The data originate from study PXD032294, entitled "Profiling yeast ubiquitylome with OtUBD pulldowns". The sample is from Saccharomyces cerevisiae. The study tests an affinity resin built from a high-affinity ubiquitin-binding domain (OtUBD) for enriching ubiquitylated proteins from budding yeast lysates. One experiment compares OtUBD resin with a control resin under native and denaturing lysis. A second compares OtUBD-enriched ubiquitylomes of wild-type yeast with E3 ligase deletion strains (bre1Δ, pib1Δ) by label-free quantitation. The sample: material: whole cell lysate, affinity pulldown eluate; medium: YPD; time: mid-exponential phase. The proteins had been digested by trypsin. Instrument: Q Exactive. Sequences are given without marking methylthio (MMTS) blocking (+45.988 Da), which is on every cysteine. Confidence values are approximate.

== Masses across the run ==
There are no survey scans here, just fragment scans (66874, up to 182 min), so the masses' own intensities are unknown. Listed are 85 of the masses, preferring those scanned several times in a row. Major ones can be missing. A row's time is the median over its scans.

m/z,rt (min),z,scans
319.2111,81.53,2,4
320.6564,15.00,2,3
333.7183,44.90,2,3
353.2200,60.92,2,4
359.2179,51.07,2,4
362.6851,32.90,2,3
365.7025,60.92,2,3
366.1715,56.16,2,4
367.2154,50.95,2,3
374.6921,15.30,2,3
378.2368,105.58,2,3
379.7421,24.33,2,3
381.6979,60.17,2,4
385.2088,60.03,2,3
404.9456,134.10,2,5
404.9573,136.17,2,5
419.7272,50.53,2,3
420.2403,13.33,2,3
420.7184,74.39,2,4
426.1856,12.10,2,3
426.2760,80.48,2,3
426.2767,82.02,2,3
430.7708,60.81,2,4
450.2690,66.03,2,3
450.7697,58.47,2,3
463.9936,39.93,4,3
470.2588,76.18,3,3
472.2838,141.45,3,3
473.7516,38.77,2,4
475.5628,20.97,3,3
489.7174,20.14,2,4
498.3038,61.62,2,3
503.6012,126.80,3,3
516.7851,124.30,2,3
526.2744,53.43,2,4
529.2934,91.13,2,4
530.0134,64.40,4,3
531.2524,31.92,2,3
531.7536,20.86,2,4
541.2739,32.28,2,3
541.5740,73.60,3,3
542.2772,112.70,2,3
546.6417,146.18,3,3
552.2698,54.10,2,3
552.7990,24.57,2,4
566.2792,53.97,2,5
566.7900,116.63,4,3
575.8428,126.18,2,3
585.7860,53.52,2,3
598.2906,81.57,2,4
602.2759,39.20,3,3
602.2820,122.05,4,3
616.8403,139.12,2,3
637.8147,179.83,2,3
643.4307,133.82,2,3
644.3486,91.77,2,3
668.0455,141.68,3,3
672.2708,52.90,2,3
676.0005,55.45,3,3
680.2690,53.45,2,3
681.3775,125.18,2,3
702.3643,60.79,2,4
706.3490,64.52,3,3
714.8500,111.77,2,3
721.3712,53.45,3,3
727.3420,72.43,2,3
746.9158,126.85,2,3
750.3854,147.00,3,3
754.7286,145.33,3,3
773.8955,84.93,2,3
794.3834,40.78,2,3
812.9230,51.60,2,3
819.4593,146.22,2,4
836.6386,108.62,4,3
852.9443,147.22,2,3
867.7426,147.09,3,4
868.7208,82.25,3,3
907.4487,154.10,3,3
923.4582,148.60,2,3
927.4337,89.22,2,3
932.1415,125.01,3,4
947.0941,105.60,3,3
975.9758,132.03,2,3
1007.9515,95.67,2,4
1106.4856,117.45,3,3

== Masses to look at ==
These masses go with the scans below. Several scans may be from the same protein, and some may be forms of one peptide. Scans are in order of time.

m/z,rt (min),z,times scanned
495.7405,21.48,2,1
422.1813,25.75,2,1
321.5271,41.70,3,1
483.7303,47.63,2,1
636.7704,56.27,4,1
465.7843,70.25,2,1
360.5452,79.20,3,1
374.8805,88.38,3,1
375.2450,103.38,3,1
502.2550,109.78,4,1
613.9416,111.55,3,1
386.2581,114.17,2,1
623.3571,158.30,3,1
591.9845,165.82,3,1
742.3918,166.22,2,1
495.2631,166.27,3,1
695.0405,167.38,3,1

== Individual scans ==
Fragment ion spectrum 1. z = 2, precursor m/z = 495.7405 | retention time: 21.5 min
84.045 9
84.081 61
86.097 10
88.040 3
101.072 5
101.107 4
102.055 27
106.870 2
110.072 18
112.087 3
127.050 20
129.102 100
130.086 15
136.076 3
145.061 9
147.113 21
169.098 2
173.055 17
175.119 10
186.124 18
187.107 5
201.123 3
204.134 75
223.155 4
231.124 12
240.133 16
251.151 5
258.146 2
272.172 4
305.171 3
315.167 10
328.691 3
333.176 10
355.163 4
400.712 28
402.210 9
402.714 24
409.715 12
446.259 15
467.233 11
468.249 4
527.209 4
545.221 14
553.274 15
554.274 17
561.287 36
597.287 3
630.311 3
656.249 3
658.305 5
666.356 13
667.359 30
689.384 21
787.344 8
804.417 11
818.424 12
Peaks accounted for: y1-H2O (129.102); y2 (204.134); K-NH3 immonium (84.081); y5 (561.287); y7-H2O++ (400.712); E immonium (102.055); y1 (147.113); y6 (689.384); y2-H2O (186.124); b2 (173.055); internal EK-H2O (240.133); y1-NH3 (130.086); y4 (446.259); b5 (545.221); y7 (818.424); y7++ (409.715); y8++ (467.233); y3 (333.176); y3-H2O (315.167); L/I immonium (86.097); a2 (145.061); E-H2O immonium (84.045); b7 (787.344); b6 (658.305); y2-NH3 (187.107); b5-H2O (527.209); K immonium (101.107); a6 (630.311); D immonium (88.040); internal EK (258.146)
Best match: GDEKDLEGK
Match confidence: 99%
Protein: Elongation factor 2 (EFT1, P32324)

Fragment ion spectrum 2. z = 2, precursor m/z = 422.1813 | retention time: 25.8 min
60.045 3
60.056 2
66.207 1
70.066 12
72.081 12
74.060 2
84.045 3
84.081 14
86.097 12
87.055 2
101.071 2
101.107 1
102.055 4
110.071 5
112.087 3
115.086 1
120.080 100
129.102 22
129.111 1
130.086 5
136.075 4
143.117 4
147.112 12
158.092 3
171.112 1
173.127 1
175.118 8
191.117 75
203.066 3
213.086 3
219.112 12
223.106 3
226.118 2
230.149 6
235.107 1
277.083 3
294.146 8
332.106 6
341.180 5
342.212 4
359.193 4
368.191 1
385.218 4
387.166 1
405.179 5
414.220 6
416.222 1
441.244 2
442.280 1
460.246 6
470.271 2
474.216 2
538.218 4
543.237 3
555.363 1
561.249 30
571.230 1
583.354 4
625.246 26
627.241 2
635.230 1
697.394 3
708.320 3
Peaks accounted for: F immonium (120.080); a2 (191.117); y5-CH4SO (561.249); y5 (625.246); y1-H2O (129.102); K-NH3 immonium (84.081); y1 (147.112); b2 (219.112); y2 (294.146); internal SDE (332.106); y2-CH4SO (230.149); y1-NH3 (130.086); y3-H2O (405.179); E immonium (102.055); y4 (538.218); y3-CH4SO (359.193); E-H2O immonium (84.045); internal SD (203.066); S immonium (60.045); internal EM(+15.99) (277.083); y6-CH4SO (708.320); y4-CH4SO (474.216); internal FS (235.107); K immonium (101.107)
Best match: AFSDEM(+15.99)K
Match confidence: 98%
Protein: Protein APA1 (APA1, P16550)

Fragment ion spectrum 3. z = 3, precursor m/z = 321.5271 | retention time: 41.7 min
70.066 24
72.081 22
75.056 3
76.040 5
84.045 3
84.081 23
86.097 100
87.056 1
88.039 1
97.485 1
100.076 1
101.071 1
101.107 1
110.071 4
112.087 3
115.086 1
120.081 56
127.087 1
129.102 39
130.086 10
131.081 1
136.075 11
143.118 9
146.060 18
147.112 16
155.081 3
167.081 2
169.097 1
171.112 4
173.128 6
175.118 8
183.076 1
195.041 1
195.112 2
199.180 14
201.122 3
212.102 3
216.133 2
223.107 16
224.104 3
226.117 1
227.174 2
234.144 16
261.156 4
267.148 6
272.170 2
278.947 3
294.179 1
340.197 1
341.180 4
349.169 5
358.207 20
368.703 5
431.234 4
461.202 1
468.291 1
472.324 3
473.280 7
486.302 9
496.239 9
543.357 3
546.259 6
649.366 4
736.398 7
Peaks accounted for: L/I immonium (86.097); y1-H2O (129.102); P immonium (70.066); K-NH3 immonium (84.081); y3 (358.207); y1 (147.112); a2 (199.180); Y immonium (136.075); y1-NH3 (130.086); y4 (486.302); y6 (736.398); internal LS-CO (173.128); y6++ (368.703); y3-NH3 (341.180); y2 (261.156); y5 (649.366); internal PN (212.102); internal LS (201.122); b2 (227.174); b5-H2O++ (294.179); y3-H2O (340.197); K immonium (101.107); y4-H2O (468.291); y2++ (131.081); N immonium (87.056)
Best match: LLSYKPNK
Match confidence: 99%
Protein: PAB1-binding protein 2 (PBP2, P38151)

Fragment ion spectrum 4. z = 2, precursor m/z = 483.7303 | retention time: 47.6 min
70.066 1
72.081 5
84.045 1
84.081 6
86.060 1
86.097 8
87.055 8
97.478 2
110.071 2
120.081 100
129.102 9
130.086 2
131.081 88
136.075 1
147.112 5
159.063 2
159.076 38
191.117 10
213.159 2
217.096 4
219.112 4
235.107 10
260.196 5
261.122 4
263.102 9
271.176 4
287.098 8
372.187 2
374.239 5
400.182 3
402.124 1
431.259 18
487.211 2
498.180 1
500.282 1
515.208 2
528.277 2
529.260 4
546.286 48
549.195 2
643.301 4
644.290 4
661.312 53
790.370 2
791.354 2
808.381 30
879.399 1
Peaks accounted for: F immonium (120.081); a2 (131.081); y6 (661.312); y5 (546.286); b2 (159.076); y7 (808.381); y4 (431.259); internal AF-CO (191.117); internal FD-CO (235.107); internal FD (263.102); y1-H2O (129.102); L/I immonium (86.097); internal N(+0.98)GN (287.098); N immonium (87.055); K-NH3 immonium (84.081); y1 (147.112); y2 (260.196); y3 (374.239); internal AF (219.112); y6-H2O (643.301); y5-NH3 (529.260); y6-NH3 (644.290); internal N(+0.98)GNL (400.182); y1-NH3 (130.086); y7-H2O (790.370); y7-NH3 (791.354); internal DN(+0.98)GN (402.124)
Best match: SAFDN(+0.98)GNLK
Match confidence: 99%
Protein: Protein APA1 (APA1, P16550)

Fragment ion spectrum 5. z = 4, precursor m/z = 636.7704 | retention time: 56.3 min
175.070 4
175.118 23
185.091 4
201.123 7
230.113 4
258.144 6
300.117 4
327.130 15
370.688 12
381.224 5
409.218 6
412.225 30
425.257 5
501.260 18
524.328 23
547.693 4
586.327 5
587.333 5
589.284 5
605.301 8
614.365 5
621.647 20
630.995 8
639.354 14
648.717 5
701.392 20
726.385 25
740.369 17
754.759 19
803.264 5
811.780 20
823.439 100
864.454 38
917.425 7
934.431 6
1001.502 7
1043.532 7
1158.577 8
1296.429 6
Peaks accounted for: y7 (823.439); y7++ (412.225); y6 (726.385); y1 (175.118); y4 (524.328); b15++ (811.780); b14++ (754.759); internal PDN (327.130); y5 (639.354); b12 (1296.429); b15-NH3++ (803.264); b12++ (648.717); y3 (425.257); b10++ (547.693); internal SP (185.091); internal DSP (300.117)
Best match: DADSHSDNDHDSPDNVPSDVHLR
Match confidence: 90%
Protein: PAB1-binding protein 2 (PBP2, P38151)

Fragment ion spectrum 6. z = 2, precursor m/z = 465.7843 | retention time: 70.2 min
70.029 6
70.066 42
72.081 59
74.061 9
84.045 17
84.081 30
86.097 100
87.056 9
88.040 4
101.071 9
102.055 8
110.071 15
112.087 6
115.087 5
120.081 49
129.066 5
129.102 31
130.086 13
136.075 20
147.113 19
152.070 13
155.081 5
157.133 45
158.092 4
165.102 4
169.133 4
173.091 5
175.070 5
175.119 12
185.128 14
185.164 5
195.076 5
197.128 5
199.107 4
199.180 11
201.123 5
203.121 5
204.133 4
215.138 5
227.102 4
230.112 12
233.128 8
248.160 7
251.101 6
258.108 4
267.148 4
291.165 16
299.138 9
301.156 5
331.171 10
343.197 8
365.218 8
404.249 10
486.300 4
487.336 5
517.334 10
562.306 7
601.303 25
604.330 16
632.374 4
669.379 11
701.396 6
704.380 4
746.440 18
Peaks accounted for: L/I immonium (86.097); a2 (157.133); y1-H2O (129.102); K-NH3 immonium (84.081); y1 (147.113); y7 (746.440); Q-NH3 immonium (84.045); y3 (291.165); b2 (185.128); y1-NH3 (130.086); y5 (517.334); y4 (404.249); Q immonium (101.071); T immonium (74.061); internal ITQ (343.197); y2 (204.133)
Best match: AITQIISGK
Match confidence: 99%
Protein: ATP-dependent RNA helicase FAL1 (FAL1, Q12099)

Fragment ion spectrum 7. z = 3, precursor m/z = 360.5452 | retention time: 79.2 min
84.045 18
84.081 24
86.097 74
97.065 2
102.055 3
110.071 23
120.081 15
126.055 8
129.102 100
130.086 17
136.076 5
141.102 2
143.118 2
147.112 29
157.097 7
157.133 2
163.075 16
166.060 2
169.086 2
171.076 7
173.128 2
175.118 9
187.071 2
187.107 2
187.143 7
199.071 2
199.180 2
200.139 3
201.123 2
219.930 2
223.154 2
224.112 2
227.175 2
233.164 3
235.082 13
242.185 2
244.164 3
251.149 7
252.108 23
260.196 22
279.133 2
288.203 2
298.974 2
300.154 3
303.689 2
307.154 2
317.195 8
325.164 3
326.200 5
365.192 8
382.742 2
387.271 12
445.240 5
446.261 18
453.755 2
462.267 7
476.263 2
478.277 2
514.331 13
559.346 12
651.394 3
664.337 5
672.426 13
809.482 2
Peaks accounted for: a2 (129.102); L/I immonium (86.097); y1 (147.112); K-NH3 immonium (84.081); H immonium (110.071); internal NH (252.108); y2 (260.196); E-H2O immonium (84.045); y4 (446.261); y1-NH3 (130.086); y6 (672.426); y5 (559.346); internal NHL (365.192); y8++ (462.267); b2 (157.097); internal HL (251.149); internal LGE (300.154); E immonium (102.055); y2-H2O (242.185); y8-NH3++ (453.755); internal NHLL (478.277); internal HL-CO (223.154); internal LL-CO (199.180); y7 (809.482); internal NH-CO (224.112); internal LL (227.175); internal GE (187.071)
Best match: GVNHLLGELK
Match confidence: 99%
Protein: Probable tubulin--tyrosine ligase PBY1 (PBY1, P38254)

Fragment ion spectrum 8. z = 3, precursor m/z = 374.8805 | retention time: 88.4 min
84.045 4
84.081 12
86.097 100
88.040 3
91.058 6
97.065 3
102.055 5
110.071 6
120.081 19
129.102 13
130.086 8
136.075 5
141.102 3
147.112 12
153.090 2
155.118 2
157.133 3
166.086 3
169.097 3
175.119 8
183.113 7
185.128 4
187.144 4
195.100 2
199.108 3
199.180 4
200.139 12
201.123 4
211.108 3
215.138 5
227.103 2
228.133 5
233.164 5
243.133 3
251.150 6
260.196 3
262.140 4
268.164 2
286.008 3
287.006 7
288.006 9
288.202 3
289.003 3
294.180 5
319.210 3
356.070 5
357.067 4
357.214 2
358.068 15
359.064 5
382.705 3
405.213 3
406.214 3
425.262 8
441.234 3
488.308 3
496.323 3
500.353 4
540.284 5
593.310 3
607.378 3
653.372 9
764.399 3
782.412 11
Peaks accounted for: L/I immonium (86.097); a2 (200.139); y6 (782.412); y5 (653.372); y3 (425.262); y1 (175.119); H immonium (110.071); internal HI (251.150); b2 (228.133); y4 (540.284); internal LE-CO (215.138); E immonium (102.055); E-H2O immonium (84.045); D immonium (88.040); y2 (288.202); b2-NH3 (211.108); y6-H2O++ (382.705); internal LE (243.133); y6-H2O (764.399)
Best match: INLELDHIR
Match confidence: 99%
Protein: N-glycosylase/DNA lyase (OGG1, P53397)

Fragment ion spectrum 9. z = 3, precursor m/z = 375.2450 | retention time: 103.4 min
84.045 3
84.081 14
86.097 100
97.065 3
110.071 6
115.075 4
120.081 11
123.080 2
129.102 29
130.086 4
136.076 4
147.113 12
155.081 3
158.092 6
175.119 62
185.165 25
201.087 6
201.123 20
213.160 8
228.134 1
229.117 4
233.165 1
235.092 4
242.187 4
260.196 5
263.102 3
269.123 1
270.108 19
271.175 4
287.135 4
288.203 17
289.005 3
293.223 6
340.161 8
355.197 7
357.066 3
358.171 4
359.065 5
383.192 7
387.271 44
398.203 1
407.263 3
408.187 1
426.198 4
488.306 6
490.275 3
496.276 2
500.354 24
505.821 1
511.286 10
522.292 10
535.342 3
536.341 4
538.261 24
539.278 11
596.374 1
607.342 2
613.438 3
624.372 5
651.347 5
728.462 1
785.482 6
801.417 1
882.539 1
Peaks accounted for: L/I immonium (86.097); y1 (175.119); y3 (387.271); internal LV-CO (185.165); y4 (500.354); internal DI-CO (201.123); internal PGD (270.108); y2 (288.203); K-NH3 immonium (84.081); b5 (511.286); internal LV (213.160); internal PGDI (383.192); y1-NH3 (158.092); y7 (785.482); b6 (624.372); y2-NH3 (271.175); b2 (242.187); internal DI (229.117); internal PG (155.081); y5 (613.438); b6-NH3 (607.342); internal PGDIL (496.276); a6 (596.374); internal KPGD (398.203); y8 (882.539); y9++ (505.821); y6 (728.462)
Best match: IKPGDILVIR
Match confidence: 99%
Protein: Myosin tail region-interacting protein MTI1 (BBC1, P47068)

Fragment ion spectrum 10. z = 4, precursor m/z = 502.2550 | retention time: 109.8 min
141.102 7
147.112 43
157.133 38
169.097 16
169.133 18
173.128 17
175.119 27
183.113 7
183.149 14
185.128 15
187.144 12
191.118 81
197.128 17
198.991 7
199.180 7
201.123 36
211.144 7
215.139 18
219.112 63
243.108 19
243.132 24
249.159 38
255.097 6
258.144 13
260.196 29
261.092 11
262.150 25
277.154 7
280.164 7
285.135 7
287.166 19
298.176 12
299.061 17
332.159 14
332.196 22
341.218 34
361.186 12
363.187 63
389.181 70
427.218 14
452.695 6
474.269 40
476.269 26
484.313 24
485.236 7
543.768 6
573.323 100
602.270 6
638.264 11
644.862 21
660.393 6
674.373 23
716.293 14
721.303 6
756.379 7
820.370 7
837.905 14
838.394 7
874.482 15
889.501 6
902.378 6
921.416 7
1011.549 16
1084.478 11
Peaks accounted for: y5 (573.323); a2 (191.118); y3 (363.187); b2 (219.112); y1 (147.112); y4 (476.269); y6 (674.373); b3 (332.196); y5++ (287.166); y9 (1011.549); y8 (874.482); internal PLSE (427.218); y14++ (837.905); y2-H2O (258.144); internal VTP (298.176); y13++ (756.379); internal VTP-H2O (280.164)
Best match: FALYTDFHHTVTPLSEK
Match confidence: 99%
Protein: C-22 sterol desaturase ERG5 (ERG5, P54781)

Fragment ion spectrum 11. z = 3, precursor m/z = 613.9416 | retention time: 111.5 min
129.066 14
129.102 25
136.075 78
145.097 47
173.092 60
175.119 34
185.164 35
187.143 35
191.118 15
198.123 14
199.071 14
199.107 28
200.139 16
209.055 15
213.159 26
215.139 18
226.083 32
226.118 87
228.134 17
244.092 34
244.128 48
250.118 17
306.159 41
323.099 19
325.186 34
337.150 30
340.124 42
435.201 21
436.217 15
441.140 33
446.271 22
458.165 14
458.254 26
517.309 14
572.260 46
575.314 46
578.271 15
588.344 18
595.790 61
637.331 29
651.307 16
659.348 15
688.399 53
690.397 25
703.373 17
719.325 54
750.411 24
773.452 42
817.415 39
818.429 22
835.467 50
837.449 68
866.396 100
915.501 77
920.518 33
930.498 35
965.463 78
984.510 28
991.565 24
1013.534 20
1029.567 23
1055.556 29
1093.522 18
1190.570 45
Peaks accounted for: y6 (866.396); y7 (965.463); Y immonium (136.075); y9++ (595.790); y5 (719.325); y4 (572.260); y9 (1190.570); b3-H2O (340.124); y2 (306.159); internal PQV (325.186); y1 (175.119); b2 (244.092); b2-H2O (226.083); y3 (435.201); y8 (1093.522); y10-H2O++ (651.307)
Best match: ENNYEPQVFFHEMR
Match confidence: 99%
Protein: C-22 sterol desaturase ERG5 (ERG5, P54781)

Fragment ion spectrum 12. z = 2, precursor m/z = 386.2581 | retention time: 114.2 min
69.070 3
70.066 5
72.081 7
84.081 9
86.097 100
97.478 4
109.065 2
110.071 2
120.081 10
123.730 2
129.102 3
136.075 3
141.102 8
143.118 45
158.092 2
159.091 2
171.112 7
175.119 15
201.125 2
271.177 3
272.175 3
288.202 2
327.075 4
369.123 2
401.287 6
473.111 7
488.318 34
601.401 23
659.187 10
Peaks accounted for: L/I immonium (86.097); a2 (143.118); y4 (488.318); y5 (601.401); y1 (175.119); b2 (171.112); y3 (401.287); y2-NH3 (271.177); y2 (288.202); internal LS (201.125); y1-NH3 (158.092)
Best match: GLLSIIR
Match confidence: 65%
Could also be: GLISLLR, probability 30%
The sequence fits with Ile and with Leu.
Protein: Serine/threonine-protein phosphatase 2B catalytic subunit A2 (CMP2, P14747) (or a close relative)

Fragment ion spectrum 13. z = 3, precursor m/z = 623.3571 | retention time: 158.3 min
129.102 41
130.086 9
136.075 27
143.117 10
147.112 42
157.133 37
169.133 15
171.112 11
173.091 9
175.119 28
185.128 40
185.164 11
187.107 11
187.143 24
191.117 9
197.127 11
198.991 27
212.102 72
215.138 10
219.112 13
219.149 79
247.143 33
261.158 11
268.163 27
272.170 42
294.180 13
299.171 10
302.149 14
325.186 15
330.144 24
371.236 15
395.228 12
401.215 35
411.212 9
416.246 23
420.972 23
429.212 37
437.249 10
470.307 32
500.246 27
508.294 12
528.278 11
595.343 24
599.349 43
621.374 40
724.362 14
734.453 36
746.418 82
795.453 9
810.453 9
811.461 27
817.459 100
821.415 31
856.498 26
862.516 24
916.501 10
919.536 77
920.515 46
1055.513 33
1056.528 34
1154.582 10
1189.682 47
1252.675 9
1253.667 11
Peaks accounted for: a2 (219.149); y10 (1189.682); y1 (147.112); y1-H2O (129.102); b4-H2O (401.215); b2 (247.143); y14++ (811.461); y10++ (595.343); y7-H2O++ (416.246); y2 (294.180); y3 (395.228); y1-NH3 (130.086)
Best match: VFATIFPKDDLLLTFK
Match confidence: 90%
Protein: C-22 sterol desaturase ERG5 (ERG5, P54781)

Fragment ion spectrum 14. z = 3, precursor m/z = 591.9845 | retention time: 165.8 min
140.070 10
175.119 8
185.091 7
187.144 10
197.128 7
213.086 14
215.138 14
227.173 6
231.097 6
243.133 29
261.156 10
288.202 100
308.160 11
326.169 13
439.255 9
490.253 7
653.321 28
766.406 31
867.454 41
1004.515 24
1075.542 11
Peaks accounted for: y2 (288.202); y7 (867.454); y6 (766.406); internal LE (243.133); y5 (653.321); y8 (1004.515); b2-H2O (213.086); internal TL (215.138); b3-H2O (326.169); y9 (1075.542); internal TL-CO (187.144); b4-H2O (439.255); y1 (175.119); y4 (490.253); internal TL-H2O (197.128); internal LL (227.173); b2 (231.097)
Best match: ETLLELAHTLYSDLR
Match confidence: 99%
Protein: tRNA (adenine(58)-N(1))-methyltransferase non-catalytic subunit TRM6 (GCD10, P41814)

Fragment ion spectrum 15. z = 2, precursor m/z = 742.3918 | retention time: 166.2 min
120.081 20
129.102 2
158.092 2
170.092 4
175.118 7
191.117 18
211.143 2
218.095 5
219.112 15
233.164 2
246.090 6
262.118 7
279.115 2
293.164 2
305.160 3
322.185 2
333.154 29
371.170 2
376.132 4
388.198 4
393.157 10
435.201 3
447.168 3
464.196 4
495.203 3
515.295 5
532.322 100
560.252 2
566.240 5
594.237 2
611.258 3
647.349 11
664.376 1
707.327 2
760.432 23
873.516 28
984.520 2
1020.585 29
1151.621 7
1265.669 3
Peaks accounted for: y4 (532.322); y8 (1020.585); b3 (333.154); y7 (873.516); y6 (760.432); F immonium (120.081); a2 (191.117); b2 (219.112); y5 (647.349); internal FNM (393.157); y1 (175.118); y9 (1151.621); internal FN (262.118); internal NM (246.090); y4-NH3 (515.295); internal NM-CO (218.095); b4 (464.196); y10 (1265.669); a3 (305.160); b4-NH3 (447.168); b5 (611.258); internal MF (279.115); y2 (322.185); b5-NH3 (594.237); y1-NH3 (158.092); internal PI (211.143)
Best match: AFNMFILDPIFR
Match confidence: 99%
Protein: Elongation factor 2 (EFT1, P32324)

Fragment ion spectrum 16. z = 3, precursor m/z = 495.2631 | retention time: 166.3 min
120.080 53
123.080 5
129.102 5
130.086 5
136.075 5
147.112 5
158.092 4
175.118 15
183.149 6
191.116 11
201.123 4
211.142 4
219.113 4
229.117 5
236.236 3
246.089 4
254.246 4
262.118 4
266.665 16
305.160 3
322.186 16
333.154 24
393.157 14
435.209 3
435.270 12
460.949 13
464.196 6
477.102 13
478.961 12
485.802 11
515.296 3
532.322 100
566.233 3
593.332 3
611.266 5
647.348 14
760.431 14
Same neutral mass as scan 15, in a different charge state and at about the same time. Shared peaks include scan 15's b3, b4, b5, y1, y2, y4, y5 and y6.
Peaks accounted for: y4 (532.322); F immonium (120.080); b3 (333.154); y4++ (266.665); y2 (322.186); y1 (175.118); internal FNM (393.157); y6 (760.431); y5 (647.348); y3 (435.270); a2 (191.116); b4 (464.196); internal PI-CO (183.149); internal LD (229.117); b5 (611.266); internal LD-CO (201.123); b2 (219.113); internal FN (262.118); internal PI (211.142); internal NM (246.089); y1-NH3 (158.092); a3 (305.160); y4-NH3 (515.296)
Best match: AFNMFILDPIFR
Match confidence: 99%
Protein: Elongation factor 2 (EFT1, P32324)

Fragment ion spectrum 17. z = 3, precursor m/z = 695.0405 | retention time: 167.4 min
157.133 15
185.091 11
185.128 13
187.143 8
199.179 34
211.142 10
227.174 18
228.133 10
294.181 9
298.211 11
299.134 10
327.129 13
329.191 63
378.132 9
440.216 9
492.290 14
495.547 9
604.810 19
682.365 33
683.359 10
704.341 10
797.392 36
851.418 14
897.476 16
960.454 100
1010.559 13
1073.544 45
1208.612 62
Peaks accounted for: y7 (960.454); y8 (1073.544); y6 (797.392); a2 (199.179); y5 (682.365); b2 (227.174); b10 (897.476); internal LA-CO (157.133); y4 (492.290); b11 (1010.559); internal LA (185.128); b3 (298.211); internal NI (228.133)
Best match: ILALGGNSGNIIYDW(+3.99)FIGR
Match confidence: 40%
Protein: Delta(14)-sterol reductase ERG24 (ERG24, P32462), if the peptide is right

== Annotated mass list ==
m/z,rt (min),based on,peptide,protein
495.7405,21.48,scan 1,GDEKDLEGK,EFT1
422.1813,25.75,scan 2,AFSDEM(+15.99)K,APA1
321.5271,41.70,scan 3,LLSYKPNK,PBP2
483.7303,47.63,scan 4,SAFDN(+0.98)GNLK,APA1
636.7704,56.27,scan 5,DADSHSDNDHDSPDNVPSDVHLR,PBP2
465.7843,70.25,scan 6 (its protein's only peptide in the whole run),AITQIISGK,FAL1 (rests on one peptide)
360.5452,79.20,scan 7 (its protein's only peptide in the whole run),GVNHLLGELK,PBY1 (rests on one peptide)
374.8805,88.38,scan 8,INLELDHIR,OGG1
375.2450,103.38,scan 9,IKPGDILVIR,BBC1
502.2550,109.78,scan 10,FALYTDFHHTVTPLSEK,ERG5
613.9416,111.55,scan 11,ENNYEPQVFFHEMR,ERG5
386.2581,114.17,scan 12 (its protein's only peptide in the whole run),GLLSIIR (I or L uncertain),CMP2 (or a close relative) (rests on one peptide)
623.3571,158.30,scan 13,VFATIFPKDDLLLTFK,ERG5
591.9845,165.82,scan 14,ETLLELAHTLYSDLR,GCD10
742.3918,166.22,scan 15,AFNMFILDPIFR,EFT1
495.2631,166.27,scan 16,AFNMFILDPIFR,EFT1
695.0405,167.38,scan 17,ILALGGNSGNIIYDW(+3.99)FIGR (only a guess),"ERG24, if the peptide is right"

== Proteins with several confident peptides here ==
- Scans 1, 15 and 16: 2 peptides of Elongation factor 2 (EFT1, P32324). These scans cover residues 272-283 and 309-317 of its 842 residues.
- Scans 2 and 4: 2 peptides of Protein APA1 (APA1, P16550). These scans cover residues 17-25 and 263-269 of its 321 residues.
- Scans 3 and 5: 2 peptides of PAB1-binding protein 2 (PBP2, P38151). These scans cover residues 48-70 and 267-274 of its 413 residues.
- Scans 10, 11 and 13: 3 peptides of C-22 sterol desaturase ERG5 (ERG5, P54781). These scans cover residues 199-212, 493-509 and 512-527 of its 538 residues.